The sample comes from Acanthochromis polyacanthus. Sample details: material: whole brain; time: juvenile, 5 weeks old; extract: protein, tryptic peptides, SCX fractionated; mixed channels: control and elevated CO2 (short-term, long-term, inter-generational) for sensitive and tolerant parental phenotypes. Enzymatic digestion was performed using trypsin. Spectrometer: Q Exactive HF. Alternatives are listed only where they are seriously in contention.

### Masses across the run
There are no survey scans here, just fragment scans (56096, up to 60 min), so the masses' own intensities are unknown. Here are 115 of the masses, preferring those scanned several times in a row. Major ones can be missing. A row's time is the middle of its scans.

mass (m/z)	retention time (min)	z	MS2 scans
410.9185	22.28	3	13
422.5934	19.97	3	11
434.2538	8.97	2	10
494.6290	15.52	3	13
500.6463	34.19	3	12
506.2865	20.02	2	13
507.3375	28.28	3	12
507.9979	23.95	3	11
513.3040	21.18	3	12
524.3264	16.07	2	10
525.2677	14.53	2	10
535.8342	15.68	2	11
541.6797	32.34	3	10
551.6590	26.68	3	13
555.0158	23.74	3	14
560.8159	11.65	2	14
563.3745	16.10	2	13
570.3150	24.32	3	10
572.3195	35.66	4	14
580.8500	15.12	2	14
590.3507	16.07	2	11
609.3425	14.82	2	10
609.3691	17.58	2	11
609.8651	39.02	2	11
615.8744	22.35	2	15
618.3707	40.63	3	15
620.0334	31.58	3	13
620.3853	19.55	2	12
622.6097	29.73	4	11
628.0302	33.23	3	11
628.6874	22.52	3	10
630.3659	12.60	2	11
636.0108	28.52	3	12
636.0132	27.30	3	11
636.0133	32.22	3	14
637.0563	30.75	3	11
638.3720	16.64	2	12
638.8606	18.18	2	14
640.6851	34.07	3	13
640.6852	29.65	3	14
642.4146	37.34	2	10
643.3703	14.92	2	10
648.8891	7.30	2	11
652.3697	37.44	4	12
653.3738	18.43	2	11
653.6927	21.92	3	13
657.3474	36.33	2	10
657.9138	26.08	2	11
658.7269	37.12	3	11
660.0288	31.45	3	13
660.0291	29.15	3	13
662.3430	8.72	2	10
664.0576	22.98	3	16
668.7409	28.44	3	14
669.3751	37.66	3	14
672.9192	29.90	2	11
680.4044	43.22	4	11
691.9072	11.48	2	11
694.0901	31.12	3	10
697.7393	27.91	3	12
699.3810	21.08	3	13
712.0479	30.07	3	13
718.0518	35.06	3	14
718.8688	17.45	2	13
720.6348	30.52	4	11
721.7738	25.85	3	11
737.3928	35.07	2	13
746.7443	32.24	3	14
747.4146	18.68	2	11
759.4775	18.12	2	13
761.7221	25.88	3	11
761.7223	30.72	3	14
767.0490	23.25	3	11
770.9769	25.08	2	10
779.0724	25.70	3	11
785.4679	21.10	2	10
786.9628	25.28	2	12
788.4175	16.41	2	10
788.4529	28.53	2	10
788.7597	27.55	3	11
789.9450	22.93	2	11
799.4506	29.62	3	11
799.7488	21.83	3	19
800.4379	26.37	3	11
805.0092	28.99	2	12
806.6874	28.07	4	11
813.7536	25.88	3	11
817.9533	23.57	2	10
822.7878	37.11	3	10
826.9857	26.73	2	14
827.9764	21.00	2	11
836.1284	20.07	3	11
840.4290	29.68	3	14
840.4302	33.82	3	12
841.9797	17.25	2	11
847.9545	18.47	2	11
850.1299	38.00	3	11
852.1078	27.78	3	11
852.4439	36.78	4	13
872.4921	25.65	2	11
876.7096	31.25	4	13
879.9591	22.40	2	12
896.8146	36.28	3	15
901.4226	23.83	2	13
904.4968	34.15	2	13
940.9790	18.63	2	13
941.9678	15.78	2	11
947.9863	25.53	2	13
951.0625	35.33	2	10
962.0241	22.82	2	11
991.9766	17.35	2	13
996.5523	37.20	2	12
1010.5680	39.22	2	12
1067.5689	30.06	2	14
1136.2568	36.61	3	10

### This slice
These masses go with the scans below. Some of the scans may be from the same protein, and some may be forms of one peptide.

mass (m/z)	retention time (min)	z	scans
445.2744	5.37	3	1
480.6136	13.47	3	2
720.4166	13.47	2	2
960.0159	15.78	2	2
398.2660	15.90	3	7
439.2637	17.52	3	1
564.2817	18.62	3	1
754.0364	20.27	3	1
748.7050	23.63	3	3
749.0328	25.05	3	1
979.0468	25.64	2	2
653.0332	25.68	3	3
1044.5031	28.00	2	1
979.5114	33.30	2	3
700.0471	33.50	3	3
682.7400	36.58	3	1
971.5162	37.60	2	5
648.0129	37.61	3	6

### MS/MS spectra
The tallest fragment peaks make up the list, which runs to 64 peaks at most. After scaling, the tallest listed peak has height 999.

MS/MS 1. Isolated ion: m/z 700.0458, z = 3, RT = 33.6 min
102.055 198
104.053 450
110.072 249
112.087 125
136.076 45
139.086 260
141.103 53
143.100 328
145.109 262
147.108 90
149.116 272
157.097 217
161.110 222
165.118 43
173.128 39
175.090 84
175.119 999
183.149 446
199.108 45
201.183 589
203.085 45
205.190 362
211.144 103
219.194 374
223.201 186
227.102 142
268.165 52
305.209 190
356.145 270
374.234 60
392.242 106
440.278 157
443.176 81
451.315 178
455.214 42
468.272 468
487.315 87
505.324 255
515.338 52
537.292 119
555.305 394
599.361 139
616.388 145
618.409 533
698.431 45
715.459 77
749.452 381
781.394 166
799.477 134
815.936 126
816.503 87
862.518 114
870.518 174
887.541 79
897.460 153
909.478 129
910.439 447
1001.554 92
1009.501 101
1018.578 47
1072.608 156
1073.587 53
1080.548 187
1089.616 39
Peak assignments: [(175.119, "y1"), (515.338, "y4"), (616.388, "y5"), (715.459, "y6"), (816.503, "y7"), (887.541, "y8"), (1018.578, "y9"), (1089.616, "y10"), (815.936, "y15(2+)"), (468.272, "b1"), (555.305, "b2"), (781.394, "b4"), (910.439, "b5"), (1009.501, "b6"), (1080.548, "b7"), (599.361, "y5-NH3"), (698.431, "y6-NH3"), (799.477, "y7-NH3"), (870.518, "y8-NH3"), (1001.554, "y9-NH3"), (1072.608, "y10-NH3"), (537.292, "b2-H2O"), (440.278, "a1"), (356.145, "internal-PEE"), (443.176, "internal-SPEE"), (455.214, "internal-PEEV"), (102.055, "immonium E"), (104.053, "immonium M"), (112.087, "immonium R-NH3"), (136.076, "immonium Y")]
Peptide call: (+304.21)-YSPEEVAMATVTALRR (firm, 99%)
Source protein: Fructose-bisphosphate aldolase (A0A3Q1EBL1)

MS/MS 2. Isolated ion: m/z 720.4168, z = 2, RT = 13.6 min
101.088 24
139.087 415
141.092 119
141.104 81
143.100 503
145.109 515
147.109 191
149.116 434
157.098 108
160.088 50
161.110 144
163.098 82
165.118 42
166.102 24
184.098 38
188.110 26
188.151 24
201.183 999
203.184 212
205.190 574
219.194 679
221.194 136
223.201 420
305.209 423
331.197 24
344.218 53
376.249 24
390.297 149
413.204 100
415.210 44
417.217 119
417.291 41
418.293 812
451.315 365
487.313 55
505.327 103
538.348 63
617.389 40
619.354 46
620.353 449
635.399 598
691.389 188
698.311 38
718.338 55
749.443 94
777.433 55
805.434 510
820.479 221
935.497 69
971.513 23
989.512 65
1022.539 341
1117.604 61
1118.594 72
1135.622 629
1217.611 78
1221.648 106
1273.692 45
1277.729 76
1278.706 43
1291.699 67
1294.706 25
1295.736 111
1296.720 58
Peak assignments: [(451.315, "y1"), (538.348, "y2"), (635.399, "y3"), (749.443, "y4"), (820.479, "y5"), (935.497, "y6"), (1022.539, "y7"), (418.293, "b1"), (505.327, "b2"), (620.353, "b3"), (691.389, "b4"), (805.434, "b5"), (989.512, "b7"), (617.389, "y3-H2O"), (487.313, "b2-H2O"), (971.513, "b7-H2O"), (390.297, "a1"), (777.433, "a5"), (305.209, "intact tag")]
Peptide call: (+304.21)-ISDANPSK(+304.21) (firm, 99%)
Source protein: Fructose-bisphosphate aldolase (A0A3Q1EBL1)

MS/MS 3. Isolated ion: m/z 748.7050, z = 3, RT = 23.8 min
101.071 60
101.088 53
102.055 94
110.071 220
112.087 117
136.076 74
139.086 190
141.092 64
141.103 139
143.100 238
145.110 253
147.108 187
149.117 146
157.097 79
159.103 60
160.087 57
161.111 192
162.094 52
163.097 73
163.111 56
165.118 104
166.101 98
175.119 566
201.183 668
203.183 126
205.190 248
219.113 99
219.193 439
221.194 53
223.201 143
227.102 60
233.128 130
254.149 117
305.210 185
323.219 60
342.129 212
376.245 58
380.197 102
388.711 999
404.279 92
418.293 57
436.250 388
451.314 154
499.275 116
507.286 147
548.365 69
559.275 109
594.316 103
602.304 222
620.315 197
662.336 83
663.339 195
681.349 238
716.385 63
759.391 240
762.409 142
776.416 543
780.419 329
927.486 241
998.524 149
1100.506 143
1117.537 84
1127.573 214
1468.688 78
Peak assignments: [(175.119, "y1"), (776.416, "y6"), (388.711, "y6(2+)"), (1117.537, "y9"), (559.275, "y9(2+)"), (436.250, "b1"), (507.286, "b2"), (594.316, "b3"), (681.349, "b4"), (780.419, "b5"), (927.486, "b6"), (998.524, "b7"), (1127.573, "b8"), (1468.688, "b11"), (499.275, "y4-NH3"), (662.336, "y5-NH3"), (759.391, "y6-NH3"), (380.197, "y6-NH3(2+)"), (1100.506, "y9-NH3"), (663.339, "b4-H2O"), (762.409, "b5-H2O"), (219.113, "internal-FA"), (227.102, "internal-EP"), (342.129, "internal-PED"), (602.304, "internal-PYANR"), (102.055, "immonium E"), (112.087, "immonium R-NH3"), (136.076, "immonium Y"), (305.210, "intact tag")]
Peptide call: (+304.21)-MASSVFAEPEDPYANRR (firm, 99%)
Source protein: Jupiter microtubule associated homolog 1a (A0A3Q1FV77)

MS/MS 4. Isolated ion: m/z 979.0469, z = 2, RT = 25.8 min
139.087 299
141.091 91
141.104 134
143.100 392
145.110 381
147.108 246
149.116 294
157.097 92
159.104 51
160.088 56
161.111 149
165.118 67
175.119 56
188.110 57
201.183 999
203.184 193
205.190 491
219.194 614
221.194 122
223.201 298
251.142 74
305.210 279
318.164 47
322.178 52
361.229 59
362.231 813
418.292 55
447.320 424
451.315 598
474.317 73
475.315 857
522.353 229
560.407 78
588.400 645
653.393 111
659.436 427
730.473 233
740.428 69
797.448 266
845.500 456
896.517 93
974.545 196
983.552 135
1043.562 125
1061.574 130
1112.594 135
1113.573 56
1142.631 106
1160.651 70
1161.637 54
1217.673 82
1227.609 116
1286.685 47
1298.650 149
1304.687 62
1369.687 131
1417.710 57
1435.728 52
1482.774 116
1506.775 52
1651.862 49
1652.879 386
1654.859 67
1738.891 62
Peak assignments: [(451.315, "y1"), (522.353, "y2"), (653.393, "y3"), (740.428, "y4"), (797.448, "y5"), (896.517, "y6"), (983.552, "y7"), (1112.594, "y8"), (1227.609, "y9"), (1298.650, "y10"), (1369.687, "y11"), (1482.774, "y12"), (362.231, "b1"), (475.315, "b2"), (588.400, "b3"), (659.436, "b4"), (730.473, "b5"), (845.500, "b6"), (974.545, "b7"), (1061.574, "b8"), (1160.651, "b9"), (1217.673, "b10"), (1304.687, "b11"), (1435.728, "b12"), (1506.775, "b13"), (1043.562, "b8-H2O"), (1142.631, "b9-H2O"), (1286.685, "b11-H2O"), (1417.710, "b12-H2O"), (447.320, "a2"), (560.407, "a3"), (157.097, "internal-VG"), (305.210, "intact tag")]
Peptide call: (+304.21)-GILAADESVGSMAK(+304.21) (firm, 99%)
Source protein: Fructose-bisphosphate aldolase (A0A3Q1EBL1)

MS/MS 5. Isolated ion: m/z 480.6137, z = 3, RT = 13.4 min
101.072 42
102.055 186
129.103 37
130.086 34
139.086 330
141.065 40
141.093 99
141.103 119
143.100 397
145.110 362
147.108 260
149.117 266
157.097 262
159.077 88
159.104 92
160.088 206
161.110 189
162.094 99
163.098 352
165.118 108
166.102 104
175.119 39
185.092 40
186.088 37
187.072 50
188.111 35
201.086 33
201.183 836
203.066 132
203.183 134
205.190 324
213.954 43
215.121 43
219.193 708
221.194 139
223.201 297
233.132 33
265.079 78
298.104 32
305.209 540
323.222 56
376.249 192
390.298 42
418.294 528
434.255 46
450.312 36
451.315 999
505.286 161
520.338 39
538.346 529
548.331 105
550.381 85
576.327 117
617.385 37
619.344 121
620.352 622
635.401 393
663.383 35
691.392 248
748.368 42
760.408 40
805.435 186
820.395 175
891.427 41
Same neutral mass as scan 2, at another charge and at about the same time. The peaks in common include that scan's b1, b3, b4, b5, y1, y2 and y3.
Peak assignments: [(451.315, "y1"), (538.346, "y2"), (635.401, "y3"), (418.294, "b1"), (620.352, "b3"), (691.392, "b4"), (805.435, "b5"), (520.338, "y2-H2O"), (617.385, "y3-H2O"), (390.298, "a1"), (305.209, "intact tag")]
Peptide call: (+304.21)-ISDANPSK(+304.21) (firm, 99%)
Source protein: Fructose-bisphosphate aldolase (A0A3Q1EBL1)

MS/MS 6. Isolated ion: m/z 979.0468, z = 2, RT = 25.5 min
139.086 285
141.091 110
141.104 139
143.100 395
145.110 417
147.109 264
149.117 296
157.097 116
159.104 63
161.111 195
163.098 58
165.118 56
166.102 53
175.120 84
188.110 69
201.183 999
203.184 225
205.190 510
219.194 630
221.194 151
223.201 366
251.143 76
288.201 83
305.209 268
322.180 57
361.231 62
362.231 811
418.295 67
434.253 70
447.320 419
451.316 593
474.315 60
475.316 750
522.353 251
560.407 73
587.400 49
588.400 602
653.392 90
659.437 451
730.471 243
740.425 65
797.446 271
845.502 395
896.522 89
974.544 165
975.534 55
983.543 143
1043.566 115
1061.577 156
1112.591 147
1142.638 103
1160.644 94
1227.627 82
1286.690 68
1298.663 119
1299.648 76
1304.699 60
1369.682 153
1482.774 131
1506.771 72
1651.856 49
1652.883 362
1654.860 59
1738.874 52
The same precursor as scan 4 and at about the same time. The peaks in common include scan 4's y5, y6, y7, y8, y9, y10, y11 and y12.
Peak assignments: [(451.316, "y1"), (522.353, "y2"), (653.392, "y3"), (740.425, "y4"), (797.446, "y5"), (896.522, "y6"), (983.543, "y7"), (1112.591, "y8"), (1227.627, "y9"), (1298.663, "y10"), (1369.682, "y11"), (1482.774, "y12"), (362.231, "b1"), (475.316, "b2"), (588.400, "b3"), (659.437, "b4"), (730.471, "b5"), (845.502, "b6"), (974.544, "b7"), (1061.577, "b8"), (1160.644, "b9"), (1304.699, "b11"), (1506.771, "b13"), (1043.566, "b8-H2O"), (1142.638, "b9-H2O"), (1286.690, "b11-H2O"), (447.320, "a2"), (560.407, "a3"), (157.097, "internal-VG"), (305.209, "intact tag")]
Peptide call: (+304.21)-GILAADESVGSMAK(+304.21) (firm, 99%)
Source protein: Fructose-bisphosphate aldolase (A0A3Q1EBL1)

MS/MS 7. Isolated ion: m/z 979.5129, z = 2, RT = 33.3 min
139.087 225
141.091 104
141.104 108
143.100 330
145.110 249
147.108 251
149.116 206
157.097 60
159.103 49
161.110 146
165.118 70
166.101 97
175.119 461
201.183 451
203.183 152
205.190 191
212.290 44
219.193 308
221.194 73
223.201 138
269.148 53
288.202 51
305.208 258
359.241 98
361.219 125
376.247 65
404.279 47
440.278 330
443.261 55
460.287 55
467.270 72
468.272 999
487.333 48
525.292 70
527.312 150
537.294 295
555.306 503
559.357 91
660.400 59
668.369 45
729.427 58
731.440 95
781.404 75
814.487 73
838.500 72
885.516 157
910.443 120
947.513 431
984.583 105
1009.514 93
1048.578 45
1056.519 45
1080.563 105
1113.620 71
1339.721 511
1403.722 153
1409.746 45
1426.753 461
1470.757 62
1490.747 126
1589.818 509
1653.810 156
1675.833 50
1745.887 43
Against scan 1, this peptide measures about 140.10 Da lighter. Shared peaks include scan 1's b1, b2, b4, b5, b6, b7 and y1.
Peak assignments: [(175.119, "y1"), (288.202, "y2"), (359.241, "y3"), (460.287, "y4"), (559.357, "y5"), (660.400, "y6"), (731.440, "y7"), (1048.578, "y10"), (1403.722, "y13"), (1490.747, "y14"), (468.272, "b1"), (555.306, "b2"), (781.404, "b4"), (910.443, "b5"), (1009.514, "b6"), (1080.563, "b7"), (443.261, "y4-NH3"), (885.516, "y9-CH4SO"), (984.583, "y10-CH4SO"), (1113.620, "y11-CH4SO"), (1339.721, "y13-CH4SO"), (1426.753, "y14-CH4SO"), (537.294, "b2-H2O"), (440.278, "a1"), (527.312, "a2"), (947.513, "precursor-CH4SO(2+)")]
Peptide call: (+304.21)-YSPEEVAM(+15.99)ATVTALR (firm, 99%)
Source protein: Fructose-bisphosphate aldolase (A0A3Q1EBL1)

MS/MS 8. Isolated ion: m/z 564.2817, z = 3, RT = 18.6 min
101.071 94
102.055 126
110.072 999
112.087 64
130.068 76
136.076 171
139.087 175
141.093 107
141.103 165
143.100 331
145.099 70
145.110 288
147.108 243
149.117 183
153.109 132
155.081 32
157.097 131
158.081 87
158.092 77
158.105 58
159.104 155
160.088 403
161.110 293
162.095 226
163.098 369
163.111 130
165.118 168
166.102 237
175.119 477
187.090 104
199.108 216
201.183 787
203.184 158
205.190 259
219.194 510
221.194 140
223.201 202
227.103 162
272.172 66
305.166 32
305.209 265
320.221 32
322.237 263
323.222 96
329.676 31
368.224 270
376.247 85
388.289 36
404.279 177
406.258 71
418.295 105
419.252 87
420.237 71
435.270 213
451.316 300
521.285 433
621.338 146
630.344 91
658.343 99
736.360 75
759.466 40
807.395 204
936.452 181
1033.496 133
Peak assignments: [(175.119, "y1"), (435.270, "y3"), (621.338, "y5"), (736.360, "y6"), (807.395, "y7"), (936.452, "y8"), (1033.496, "y9"), (406.258, "b1"), (521.285, "b2"), (658.343, "b3"), (329.676, "b3(2+)"), (158.092, "y1-NH3"), (305.166, "y2-NH3"), (630.344, "a3"), (102.055, "immonium E"), (110.072, "immonium H"), (112.087, "immonium R-NH3")]
Peptide call: (+304.21)-TDHPEADADLFR (firm, 99%)
Source protein: Transferrin receptor protein 1 (A0A3Q1I393)

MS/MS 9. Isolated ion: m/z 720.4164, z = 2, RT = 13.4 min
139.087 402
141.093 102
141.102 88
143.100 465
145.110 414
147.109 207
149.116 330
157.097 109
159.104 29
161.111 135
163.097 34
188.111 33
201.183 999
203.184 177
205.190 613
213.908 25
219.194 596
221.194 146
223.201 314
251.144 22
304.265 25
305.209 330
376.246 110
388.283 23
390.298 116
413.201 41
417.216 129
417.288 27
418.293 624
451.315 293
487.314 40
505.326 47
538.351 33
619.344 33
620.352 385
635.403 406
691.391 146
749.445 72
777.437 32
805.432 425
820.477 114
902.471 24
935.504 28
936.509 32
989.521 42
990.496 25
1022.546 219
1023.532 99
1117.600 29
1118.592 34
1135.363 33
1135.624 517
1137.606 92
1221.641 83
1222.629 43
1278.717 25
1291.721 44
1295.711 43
The same precursor as scan 2 and at about the same time. Shared peaks include scan 2's b7, y1, y2, y3, y4, y5, y6 and y7.
Peak assignments: [(451.315, "y1"), (538.351, "y2"), (635.403, "y3"), (749.445, "y4"), (820.477, "y5"), (935.504, "y6"), (1022.546, "y7"), (418.293, "b1"), (505.326, "b2"), (620.352, "b3"), (691.391, "b4"), (805.432, "b5"), (902.471, "b6"), (989.521, "b7"), (487.314, "b2-H2O"), (390.298, "a1"), (777.437, "a5"), (305.209, "intact tag"), (936.509, "y6 M+1")]
Peptide call: (+304.21)-ISDANPSK(+304.21) (firm, 99%)
Source protein: Fructose-bisphosphate aldolase (A0A3Q1EBL1)

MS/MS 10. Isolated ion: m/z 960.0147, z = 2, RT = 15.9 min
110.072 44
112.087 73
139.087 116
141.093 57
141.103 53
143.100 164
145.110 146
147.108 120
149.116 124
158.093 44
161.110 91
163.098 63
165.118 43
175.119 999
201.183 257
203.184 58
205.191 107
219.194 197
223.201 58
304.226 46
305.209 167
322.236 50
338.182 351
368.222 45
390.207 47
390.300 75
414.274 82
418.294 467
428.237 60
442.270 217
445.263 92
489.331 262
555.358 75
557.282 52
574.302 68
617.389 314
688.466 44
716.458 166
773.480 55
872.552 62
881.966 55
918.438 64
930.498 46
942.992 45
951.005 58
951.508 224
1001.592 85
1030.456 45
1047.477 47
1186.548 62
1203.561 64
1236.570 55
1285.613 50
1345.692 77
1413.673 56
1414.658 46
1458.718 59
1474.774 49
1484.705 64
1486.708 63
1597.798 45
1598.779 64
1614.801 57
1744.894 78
Peak assignments: [(175.119, "y1"), (445.263, "y3"), (574.302, "y4"), (918.438, "y7"), (1047.477, "y8"), (1203.561, "y10"), (418.294, "b1"), (489.331, "b2"), (617.389, "b3"), (716.458, "b4"), (773.480, "b5"), (872.552, "b6"), (1001.592, "b7"), (1474.774, "b11"), (1744.894, "b13"), (158.093, "y1-NH3"), (428.237, "y3-NH3"), (557.282, "y4-NH3"), (1030.456, "y8-NH3"), (1186.548, "y10-NH3"), (1285.613, "y11-NH3"), (1413.673, "y12-NH3"), (1484.705, "y13-NH3"), (390.300, "a1"), (688.466, "a4"), (951.005, "precursor-H2O(2+)"), (951.508, "precursor-NH3(2+)"), (112.087, "immonium R-NH3"), (305.209, "intact tag")]
Peptide call: (+304.21)-LAQVGVENTEENRR (firm, 99%)
Source protein: Fructose-bisphosphate aldolase (A0A3Q1EBL1)

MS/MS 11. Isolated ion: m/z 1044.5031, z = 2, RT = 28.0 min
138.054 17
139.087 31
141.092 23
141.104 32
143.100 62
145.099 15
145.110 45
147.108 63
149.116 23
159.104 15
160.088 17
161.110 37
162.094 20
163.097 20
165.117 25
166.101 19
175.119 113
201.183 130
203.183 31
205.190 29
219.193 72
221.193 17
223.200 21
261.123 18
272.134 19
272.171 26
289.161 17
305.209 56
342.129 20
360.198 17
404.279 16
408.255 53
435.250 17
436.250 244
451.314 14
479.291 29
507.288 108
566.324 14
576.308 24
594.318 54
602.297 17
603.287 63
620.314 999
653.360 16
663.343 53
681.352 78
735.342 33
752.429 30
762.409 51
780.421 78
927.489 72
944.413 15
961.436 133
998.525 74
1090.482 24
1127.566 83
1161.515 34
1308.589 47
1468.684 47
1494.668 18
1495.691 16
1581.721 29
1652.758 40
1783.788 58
Compared with scan 3, the neutral mass is about 156.10 Da lighter. Recurring here: that scan's b3, b4, b5, b6, b7, b8, b11 and y1. Shifted by that mass: that scan's y6 to 620.314 (y5 here), y9 to 961.436 (y8 here).
Peak assignments: [(175.119, "y1"), (289.161, "y2"), (360.198, "y3"), (620.314, "y5"), (735.342, "y6"), (961.436, "y8"), (1090.482, "y9"), (1161.515, "y10"), (1308.589, "y11"), (1494.668, "y13"), (1581.721, "y14"), (1652.758, "y15"), (436.250, "b1"), (507.288, "b2"), (594.318, "b3"), (681.352, "b4"), (780.421, "b5"), (927.489, "b6"), (998.525, "b7"), (1127.566, "b8"), (1468.684, "b11"), (272.134, "y2-NH3"), (603.287, "y5-NH3"), (944.413, "y8-NH3"), (576.308, "b3-H2O"), (663.343, "b4-H2O"), (762.409, "b5-H2O"), (408.255, "a1"), (479.291, "a2"), (566.324, "a3"), (653.360, "a4"), (752.429, "a5"), (261.123, "internal-PY"), (342.129, "internal-PED"), (305.209, "intact tag")]
Peptide call: (+304.21)-MASSVFAEPEDPYANR (firm, 99%)
Source protein: Jupiter microtubule associated homolog 1a (A0A3Q1FV77)

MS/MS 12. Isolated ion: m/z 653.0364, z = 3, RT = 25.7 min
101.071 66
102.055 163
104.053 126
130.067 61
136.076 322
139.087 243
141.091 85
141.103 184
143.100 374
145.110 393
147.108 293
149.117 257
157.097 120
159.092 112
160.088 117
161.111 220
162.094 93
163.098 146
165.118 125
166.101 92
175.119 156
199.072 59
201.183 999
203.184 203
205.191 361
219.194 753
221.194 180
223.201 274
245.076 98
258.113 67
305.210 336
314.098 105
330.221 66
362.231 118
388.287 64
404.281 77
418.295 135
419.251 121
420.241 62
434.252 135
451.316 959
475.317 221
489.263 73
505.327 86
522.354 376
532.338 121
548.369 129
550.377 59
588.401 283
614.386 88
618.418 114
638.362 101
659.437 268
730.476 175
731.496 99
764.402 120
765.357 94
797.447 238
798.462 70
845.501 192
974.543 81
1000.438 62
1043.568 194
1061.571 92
Same neutral mass as scan 4, in a different charge state and at about the same time. Shared peaks include scan 4's b4, b5, b6, b7, b8, y1, y2 and y5.
Peak assignments: [(451.316, "y1"), (522.354, "y2"), (797.447, "y5"), (362.231, "b1"), (475.317, "b2"), (588.401, "b3"), (659.437, "b4"), (730.476, "b5"), (845.501, "b6"), (974.543, "b7"), (1061.571, "b8"), (505.327, "y2-NH3"), (1043.568, "b8-H2O"), (102.055, "immonium E"), (104.053, "immonium M"), (305.210, "intact tag")]
Peptide call: (+304.21)-GILAADESVGSMAK(+304.21) (firm, 99%)
Source protein: Fructose-bisphosphate aldolase (A0A3Q1EBL1)

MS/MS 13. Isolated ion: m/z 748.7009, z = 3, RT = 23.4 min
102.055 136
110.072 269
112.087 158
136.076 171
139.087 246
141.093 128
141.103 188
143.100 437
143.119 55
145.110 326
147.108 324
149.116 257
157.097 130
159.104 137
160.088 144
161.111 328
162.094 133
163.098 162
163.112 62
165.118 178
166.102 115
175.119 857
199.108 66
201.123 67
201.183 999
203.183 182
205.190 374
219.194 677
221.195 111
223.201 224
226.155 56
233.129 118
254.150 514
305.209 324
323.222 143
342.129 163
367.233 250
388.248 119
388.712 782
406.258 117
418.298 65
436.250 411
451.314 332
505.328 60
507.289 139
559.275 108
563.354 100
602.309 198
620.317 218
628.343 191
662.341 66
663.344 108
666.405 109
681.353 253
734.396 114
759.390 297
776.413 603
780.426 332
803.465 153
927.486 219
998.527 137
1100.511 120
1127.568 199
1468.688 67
The same precursor as scan 3 and at about the same time. Recurring here: that scan's b6, b7, b8, b11, y1, y6, y6(2+) and y9(2+).
Peak assignments: [(175.119, "y1"), (776.413, "y6"), (388.712, "y6(2+)"), (559.275, "y9(2+)"), (436.250, "b1"), (507.289, "b2"), (681.353, "b4"), (780.426, "b5"), (927.486, "b6"), (998.527, "b7"), (1127.568, "b8"), (1468.688, "b11"), (662.341, "y5-NH3"), (759.390, "y6-NH3"), (1100.511, "y9-NH3"), (663.344, "b4-H2O"), (342.129, "internal-PED"), (102.055, "immonium E"), (112.087, "immonium R-NH3"), (136.076, "immonium Y")]
Peptide call: (+304.21)-MASSVFAEPEDPYANRR (firm, 99%)
Source protein: Jupiter microtubule associated homolog 1a (A0A3Q1FV77)

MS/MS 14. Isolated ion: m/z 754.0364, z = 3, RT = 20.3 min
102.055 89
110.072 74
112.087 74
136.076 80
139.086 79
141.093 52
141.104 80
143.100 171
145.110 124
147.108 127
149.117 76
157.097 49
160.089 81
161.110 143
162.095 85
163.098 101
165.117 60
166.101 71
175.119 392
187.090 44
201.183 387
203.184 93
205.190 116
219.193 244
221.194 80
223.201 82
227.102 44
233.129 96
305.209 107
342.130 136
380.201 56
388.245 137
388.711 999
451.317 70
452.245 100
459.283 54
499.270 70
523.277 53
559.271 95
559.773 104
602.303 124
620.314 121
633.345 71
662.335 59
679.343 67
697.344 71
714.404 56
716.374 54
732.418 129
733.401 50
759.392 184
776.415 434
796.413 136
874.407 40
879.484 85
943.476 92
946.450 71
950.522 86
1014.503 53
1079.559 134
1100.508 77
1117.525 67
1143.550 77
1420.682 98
Compared with scan 3, the neutral mass is about 15.99 Da heavier. The peaks in common include scan 3's y1, y6, y6(2+), y9 and y9(2+). Moved by the same mass: that scan's b1 to 452.245, b2 to 523.277, b4 to 697.344, b5 to 796.413, b6 to 943.476.
Peak assignments: [(175.119, "y1"), (776.415, "y6"), (388.711, "y6(2+)"), (1117.525, "y9"), (559.271, "y9(2+)"), (452.245, "b1"), (523.277, "b2"), (697.344, "b4"), (796.413, "b5"), (943.476, "b6"), (1014.503, "b7"), (1143.550, "b8"), (499.270, "y4-NH3"), (662.335, "y5-NH3"), (759.392, "y6-NH3"), (380.201, "y6-NH3(2+)"), (874.407, "y7-NH3"), (1100.508, "y9-NH3"), (459.283, "b2-CH4SO"), (633.345, "b4-CH4SO"), (679.343, "b4-H2O"), (732.418, "b5-CH4SO"), (879.484, "b6-CH4SO"), (950.522, "b7-CH4SO"), (1079.559, "b8-CH4SO"), (1420.682, "b11-CH4SO"), (227.102, "internal-EP"), (602.303, "internal-PYANR"), (102.055, "immonium E"), (112.087, "immonium R-NH3"), (136.076, "immonium Y"), (305.209, "intact tag"), (559.773, "y9(2+) M+1")]
Peptide call: (+304.21)-M(+15.99)ASSVFAEPEDPYANRR (firm, 99%)
Source protein: Jupiter microtubule associated homolog 1a (A0A3Q1FV77)

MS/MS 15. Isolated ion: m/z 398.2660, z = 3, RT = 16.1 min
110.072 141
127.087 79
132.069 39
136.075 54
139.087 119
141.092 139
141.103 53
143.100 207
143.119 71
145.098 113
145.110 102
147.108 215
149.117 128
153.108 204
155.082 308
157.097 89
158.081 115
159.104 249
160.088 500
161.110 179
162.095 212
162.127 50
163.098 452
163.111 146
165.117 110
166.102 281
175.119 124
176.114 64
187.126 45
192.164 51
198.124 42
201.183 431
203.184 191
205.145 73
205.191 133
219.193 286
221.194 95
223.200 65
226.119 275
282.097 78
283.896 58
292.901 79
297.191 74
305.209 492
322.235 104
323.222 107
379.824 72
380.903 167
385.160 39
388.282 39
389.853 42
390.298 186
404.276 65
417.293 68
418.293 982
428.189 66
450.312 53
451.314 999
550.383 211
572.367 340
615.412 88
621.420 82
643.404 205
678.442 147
Peak assignments: none made
Peptide call: no reliable match

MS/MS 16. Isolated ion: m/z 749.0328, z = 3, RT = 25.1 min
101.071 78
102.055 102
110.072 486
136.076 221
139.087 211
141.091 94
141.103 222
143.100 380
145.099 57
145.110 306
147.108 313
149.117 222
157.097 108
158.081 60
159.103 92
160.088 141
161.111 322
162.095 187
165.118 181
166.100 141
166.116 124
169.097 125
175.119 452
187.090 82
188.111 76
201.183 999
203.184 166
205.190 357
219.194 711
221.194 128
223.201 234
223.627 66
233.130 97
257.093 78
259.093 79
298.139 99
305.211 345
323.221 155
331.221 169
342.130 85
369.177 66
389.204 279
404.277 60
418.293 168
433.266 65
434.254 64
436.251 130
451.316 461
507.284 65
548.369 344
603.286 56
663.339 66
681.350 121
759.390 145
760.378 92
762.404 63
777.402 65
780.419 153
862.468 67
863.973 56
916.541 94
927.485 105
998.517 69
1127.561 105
Against scan 3, the neutral mass is about 0.98 Da heavier. The peaks in common include that scan's b1, b2, b4, b5, b6, b7, b8 and y1. Shifted by that mass, divided by the ion's charge: that scan's y6 to 777.402, y6(2+) to 389.204.
Peak assignments: [(175.119, "y1"), (331.221, "y2"), (166.116, "y2(2+)"), (223.627, "y3(2+)"), (777.402, "y6"), (389.204, "y6(2+)"), (436.251, "b1"), (507.284, "b2"), (681.350, "b4"), (780.419, "b5"), (927.485, "b6"), (998.517, "b7"), (1127.561, "b8"), (760.378, "y6-NH3"), (663.339, "b4-H2O"), (762.404, "b5-H2O"), (298.139, "internal-AEP"), (342.130, "internal-PED"), (603.286, "internal-PYAN(+0.98)R"), (102.055, "immonium E"), (136.076, "immonium Y"), (305.211, "intact tag")]
Peptide call: (+304.21)-MASSVFAEPEDPYAN(+0.98)RR (firm, 98%)
Source protein: Jupiter microtubule associated homolog 1a (A0A3Q1FV77)

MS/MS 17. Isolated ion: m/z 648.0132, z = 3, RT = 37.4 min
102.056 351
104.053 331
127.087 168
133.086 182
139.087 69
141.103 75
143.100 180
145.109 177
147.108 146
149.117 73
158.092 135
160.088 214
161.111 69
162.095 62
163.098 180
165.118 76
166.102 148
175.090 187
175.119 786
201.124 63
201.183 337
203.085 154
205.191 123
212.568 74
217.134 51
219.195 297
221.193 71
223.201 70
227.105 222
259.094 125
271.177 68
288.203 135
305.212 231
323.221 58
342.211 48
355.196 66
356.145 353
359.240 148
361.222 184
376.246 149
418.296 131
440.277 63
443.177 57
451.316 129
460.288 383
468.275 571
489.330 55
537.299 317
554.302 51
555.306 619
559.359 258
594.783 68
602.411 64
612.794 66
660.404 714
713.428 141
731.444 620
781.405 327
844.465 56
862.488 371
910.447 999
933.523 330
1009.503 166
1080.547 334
Relative to scan 7, this peptide measures about 15.99 Da lighter. Recurring here: scan 7's b7, y1, y2, y3, y4, y5, y6 and y7.
Peak assignments: [(175.119, "y1"), (288.203, "y2"), (359.240, "y3"), (460.288, "y4"), (559.359, "y5"), (660.404, "y6"), (731.444, "y7"), (862.488, "y8"), (933.523, "y9"), (468.275, "b1"), (555.306, "b2"), (781.405, "b4"), (910.447, "b5"), (1009.503, "b6"), (1080.547, "b7"), (158.092, "y1-NH3"), (271.177, "y2-NH3"), (342.211, "y3-NH3"), (713.428, "y7-H2O"), (844.465, "y8-H2O"), (537.299, "b2-H2O"), (440.277, "a1"), (175.090, "internal-AM-CO"), (201.124, "internal-TV"), (203.085, "internal-AM"), (227.105, "internal-PE"), (259.094, "internal-EE"), (356.145, "internal-PEE"), (443.177, "internal-SPEE"), (102.056, "immonium E"), (104.053, "immonium M"), (305.212, "intact tag")]
Peptide call: (+304.21)-YSPEEVAMATVTALR (firm, 99%)
Source protein: Fructose-bisphosphate aldolase (A0A3Q1EBL1)

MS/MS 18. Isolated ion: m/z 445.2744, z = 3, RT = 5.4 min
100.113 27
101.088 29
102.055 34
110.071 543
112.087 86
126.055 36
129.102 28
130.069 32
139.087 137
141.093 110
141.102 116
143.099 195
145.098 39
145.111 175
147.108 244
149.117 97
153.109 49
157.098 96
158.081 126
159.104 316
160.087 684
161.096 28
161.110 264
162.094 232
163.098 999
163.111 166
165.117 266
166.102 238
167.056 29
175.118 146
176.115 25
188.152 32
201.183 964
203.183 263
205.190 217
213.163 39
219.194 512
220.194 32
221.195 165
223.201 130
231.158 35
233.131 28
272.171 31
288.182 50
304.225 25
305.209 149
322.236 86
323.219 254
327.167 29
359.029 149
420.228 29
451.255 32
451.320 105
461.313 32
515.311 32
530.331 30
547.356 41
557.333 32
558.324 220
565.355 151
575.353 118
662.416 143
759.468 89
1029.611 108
Peak assignments: [(451.320, "y1"), (565.355, "y3"), (662.416, "y4"), (759.468, "y5"), (461.313, "b1"), (231.158, "b1(2+)"), (575.353, "b2"), (288.182, "b2(2+)"), (558.324, "b2-NH3"), (547.356, "a2"), (112.087, "immonium R-NH3")]
Peptide call: (+304.21)-RNPPGGK(+304.21) (good, 90%)
Source protein: Jupiter microtubule associated homolog 1a (A0A3Q1FV77)

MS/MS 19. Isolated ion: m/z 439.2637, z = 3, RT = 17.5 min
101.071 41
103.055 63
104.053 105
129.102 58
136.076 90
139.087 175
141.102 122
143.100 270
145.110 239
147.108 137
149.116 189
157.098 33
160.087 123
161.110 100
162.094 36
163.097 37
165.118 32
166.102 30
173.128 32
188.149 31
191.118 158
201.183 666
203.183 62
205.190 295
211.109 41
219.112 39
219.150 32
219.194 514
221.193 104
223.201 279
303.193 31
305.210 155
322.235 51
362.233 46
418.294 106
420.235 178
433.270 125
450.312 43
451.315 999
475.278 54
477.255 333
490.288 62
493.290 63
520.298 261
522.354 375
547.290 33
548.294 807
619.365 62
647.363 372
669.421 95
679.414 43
Peak assignments: [(451.315, "y1"), (522.354, "y2"), (669.421, "y3"), (420.235, "b1"), (477.255, "b2"), (548.294, "b3"), (647.363, "b4"), (520.298, "a3"), (619.365, "a4"), (191.118, "internal-FA-CO"), (219.112, "internal-FA"), (305.210, "intact tag")]
Peptide call: (+304.21)-DGAVFAK(+304.21) (firm, 99%)
Source protein: Fructose-bisphosphate aldolase (A0A3Q1EBL1)

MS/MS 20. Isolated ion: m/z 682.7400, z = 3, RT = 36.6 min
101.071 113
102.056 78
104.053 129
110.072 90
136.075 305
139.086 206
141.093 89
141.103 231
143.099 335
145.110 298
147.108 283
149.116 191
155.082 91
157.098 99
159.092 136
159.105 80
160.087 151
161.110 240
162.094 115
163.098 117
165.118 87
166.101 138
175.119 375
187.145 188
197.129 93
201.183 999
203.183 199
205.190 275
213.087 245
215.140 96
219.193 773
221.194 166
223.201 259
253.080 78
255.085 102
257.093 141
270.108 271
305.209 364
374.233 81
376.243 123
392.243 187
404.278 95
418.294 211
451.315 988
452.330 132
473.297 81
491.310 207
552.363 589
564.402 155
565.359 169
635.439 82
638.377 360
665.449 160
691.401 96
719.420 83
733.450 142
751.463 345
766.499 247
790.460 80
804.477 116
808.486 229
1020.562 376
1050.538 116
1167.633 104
Peak assignments: [(451.315, "y1"), (552.363, "y2"), (665.449, "y3"), (766.499, "y4"), (392.243, "b1"), (491.310, "b2"), (638.377, "b3"), (751.463, "b4"), (808.486, "b5"), (1020.562, "b7"), (1167.633, "b8"), (473.297, "b2-H2O"), (733.450, "b4-H2O"), (270.108, "internal-GPD"), (305.209, "intact tag")]
Peptide call: (+304.21)-SVFLGPDFITITK(+304.21) (firm, 99%)
Source protein: NFU1 iron-sulfur cluster scaffold homolog, mitochondrial (A0A3Q1F009)

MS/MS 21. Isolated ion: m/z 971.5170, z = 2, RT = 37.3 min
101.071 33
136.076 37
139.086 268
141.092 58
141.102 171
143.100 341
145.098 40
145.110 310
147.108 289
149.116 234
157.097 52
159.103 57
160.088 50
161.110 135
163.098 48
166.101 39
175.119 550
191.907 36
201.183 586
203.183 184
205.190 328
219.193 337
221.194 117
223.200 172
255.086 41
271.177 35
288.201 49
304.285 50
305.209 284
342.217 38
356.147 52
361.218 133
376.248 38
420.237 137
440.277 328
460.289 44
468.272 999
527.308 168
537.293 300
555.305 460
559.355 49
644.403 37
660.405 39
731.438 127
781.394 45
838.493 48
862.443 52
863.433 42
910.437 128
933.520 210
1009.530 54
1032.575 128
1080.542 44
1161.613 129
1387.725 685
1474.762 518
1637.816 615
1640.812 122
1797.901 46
Same neutral mass as scan 17, in a different charge state and at about the same time. The peaks in common include that scan's b7, y1, y2, y4, y5, y6, y7 and y9.
Peak assignments: [(175.119, "y1"), (288.201, "y2"), (460.289, "y4"), (559.355, "y5"), (660.405, "y6"), (731.438, "y7"), (933.520, "y9"), (1032.575, "y10"), (1161.613, "y11"), (1387.725, "y13"), (1474.762, "y14"), (468.272, "b1"), (555.305, "b2"), (781.394, "b4"), (910.437, "b5"), (1009.530, "b6"), (1080.542, "b7"), (271.177, "y2-NH3"), (342.217, "y3-NH3"), (537.293, "b2-H2O"), (440.277, "a1"), (527.308, "a2"), (356.147, "internal-PEE"), (136.076, "immonium Y"), (305.209, "intact tag")]
Peptide call: (+304.21)-YSPEEVAMATVTALR (firm, 99%)
Source protein: Fructose-bisphosphate aldolase (A0A3Q1EBL1)

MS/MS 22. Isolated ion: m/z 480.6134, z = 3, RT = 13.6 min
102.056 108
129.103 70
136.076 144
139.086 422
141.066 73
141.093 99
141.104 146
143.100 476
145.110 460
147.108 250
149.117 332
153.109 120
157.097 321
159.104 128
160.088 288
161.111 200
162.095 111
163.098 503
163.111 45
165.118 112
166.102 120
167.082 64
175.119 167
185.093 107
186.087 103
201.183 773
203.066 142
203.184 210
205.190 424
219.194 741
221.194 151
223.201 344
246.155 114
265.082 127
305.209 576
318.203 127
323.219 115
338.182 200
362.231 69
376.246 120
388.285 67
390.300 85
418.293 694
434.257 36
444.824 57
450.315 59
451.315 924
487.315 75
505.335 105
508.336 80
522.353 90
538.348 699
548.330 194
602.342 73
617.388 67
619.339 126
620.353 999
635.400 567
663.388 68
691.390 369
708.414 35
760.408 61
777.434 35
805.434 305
Same neutral mass as scan 9, at another charge and at about the same time. Recurring here: scan 9's b1, b3, b4, b5, y1, y2 and y3.
Peak assignments: [(451.315, "y1"), (538.348, "y2"), (635.400, "y3"), (318.203, "y3(2+)"), (418.293, "b1"), (620.353, "b3"), (691.390, "b4"), (805.434, "b5"), (617.388, "y3-H2O"), (487.315, "b2-H2O"), (602.342, "b3-H2O"), (390.300, "a1"), (777.434, "a5"), (305.209, "intact tag")]
Peptide call: (+304.21)-ISDANPSK(+304.21) (firm, 99%)
Source protein: Fructose-bisphosphate aldolase (A0A3Q1EBL1)

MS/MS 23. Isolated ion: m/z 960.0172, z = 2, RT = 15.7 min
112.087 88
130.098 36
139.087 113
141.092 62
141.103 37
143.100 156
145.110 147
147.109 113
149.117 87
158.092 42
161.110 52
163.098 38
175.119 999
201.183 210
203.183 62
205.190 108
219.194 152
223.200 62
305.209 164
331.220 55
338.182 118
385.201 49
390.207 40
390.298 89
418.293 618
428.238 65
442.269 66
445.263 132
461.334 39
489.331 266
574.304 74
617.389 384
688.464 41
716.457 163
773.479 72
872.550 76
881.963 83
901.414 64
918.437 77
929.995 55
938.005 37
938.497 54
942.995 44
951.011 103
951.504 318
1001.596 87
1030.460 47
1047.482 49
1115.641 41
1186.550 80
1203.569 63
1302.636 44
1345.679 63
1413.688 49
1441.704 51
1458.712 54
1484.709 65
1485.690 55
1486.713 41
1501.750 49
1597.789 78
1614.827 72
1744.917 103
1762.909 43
The same precursor as scan 10 and at about the same time. Recurring here: that scan's b7, b13, y1, y3, y4, y7, y8 and y10.
Peak assignments: [(175.119, "y1"), (331.220, "y2"), (445.263, "y3"), (574.304, "y4"), (918.437, "y7"), (1047.482, "y8"), (1203.569, "y10"), (1302.636, "y11"), (1501.750, "y13"), (418.293, "b1"), (489.331, "b2"), (617.389, "b3"), (716.457, "b4"), (773.479, "b5"), (872.550, "b6"), (1001.596, "b7"), (1115.641, "b8"), (1744.917, "b13"), (158.092, "y1-NH3"), (428.238, "y3-NH3"), (901.414, "y7-NH3"), (1030.460, "y8-NH3"), (1186.550, "y10-NH3"), (1413.688, "y12-NH3"), (1484.709, "y13-NH3"), (390.298, "a1"), (461.334, "a2"), (688.464, "a4"), (951.011, "precursor-H2O(2+)"), (951.504, "precursor-NH3(2+)"), (112.087, "immonium R-NH3")]
Peptide call: (+304.21)-LAQVGVENTEENRR (firm, 99%)
Source protein: Fructose-bisphosphate aldolase (A0A3Q1EBL1)

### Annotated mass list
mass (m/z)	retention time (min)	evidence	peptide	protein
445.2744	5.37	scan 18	(+304.21)-RNPPGGK(+304.21)	Jupiter microtubule associated homolog 1a (A0A3Q1FV77)
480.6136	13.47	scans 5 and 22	(+304.21)-ISDANPSK(+304.21)	Fructose-bisphosphate aldolase (A0A3Q1EBL1)
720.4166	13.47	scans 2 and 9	(+304.21)-ISDANPSK(+304.21)	Fructose-bisphosphate aldolase (A0A3Q1EBL1)
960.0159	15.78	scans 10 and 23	(+304.21)-LAQVGVENTEENRR	Fructose-bisphosphate aldolase (A0A3Q1EBL1)
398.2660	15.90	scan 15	unlabelled	-
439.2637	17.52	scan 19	(+304.21)-DGAVFAK(+304.21)	Fructose-bisphosphate aldolase (A0A3Q1EBL1)
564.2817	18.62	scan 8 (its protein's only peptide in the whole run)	(+304.21)-TDHPEADADLFR	Transferrin receptor protein 1 (A0A3Q1I393) (rests on one peptide)
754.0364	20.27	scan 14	(+304.21)-M(+15.99)ASSVFAEPEDPYANRR	Jupiter microtubule associated homolog 1a (A0A3Q1FV77)
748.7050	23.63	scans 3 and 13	(+304.21)-MASSVFAEPEDPYANRR	Jupiter microtubule associated homolog 1a (A0A3Q1FV77)
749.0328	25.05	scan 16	(+304.21)-MASSVFAEPEDPYAN(+0.98)RR	Jupiter microtubule associated homolog 1a (A0A3Q1FV77)
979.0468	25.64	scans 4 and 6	(+304.21)-GILAADESVGSMAK(+304.21)	Fructose-bisphosphate aldolase (A0A3Q1EBL1)
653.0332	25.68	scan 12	(+304.21)-GILAADESVGSMAK(+304.21)	Fructose-bisphosphate aldolase (A0A3Q1EBL1)
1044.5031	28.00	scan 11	(+304.21)-MASSVFAEPEDPYANR	Jupiter microtubule associated homolog 1a (A0A3Q1FV77)
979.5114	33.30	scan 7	(+304.21)-YSPEEVAM(+15.99)ATVTALR	Fructose-bisphosphate aldolase (A0A3Q1EBL1)
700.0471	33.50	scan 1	(+304.21)-YSPEEVAMATVTALRR	Fructose-bisphosphate aldolase (A0A3Q1EBL1)
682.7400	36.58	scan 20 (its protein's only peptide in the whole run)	(+304.21)-SVFLGPDFITITK(+304.21)	NFU1 iron-sulfur cluster scaffold homolog, mitochondrial (A0A3Q1F009) (rests on one peptide)
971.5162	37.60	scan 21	(+304.21)-YSPEEVAMATVTALR	Fructose-bisphosphate aldolase (A0A3Q1EBL1)
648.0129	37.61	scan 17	(+304.21)-YSPEEVAMATVTALR	Fructose-bisphosphate aldolase (A0A3Q1EBL1)

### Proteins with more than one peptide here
- Scans 1, 2, 4, 5, 6, 7, 9, 10, 12, 17, 19, 21, 22 and 23: 6 peptides of Fructose-bisphosphate aldolase (A0A3Q1EBL1). These scans cover residues 29-42, 44-57, 141-147, 154-161 and 244-259 of its 360 residues.
- Scans 3, 11, 13, 14, 16 and 18: 3 peptides of Jupiter microtubule associated homolog 1a (A0A3Q1FV77). These scans cover residues 46-62 and 141-147 of its 153 residues.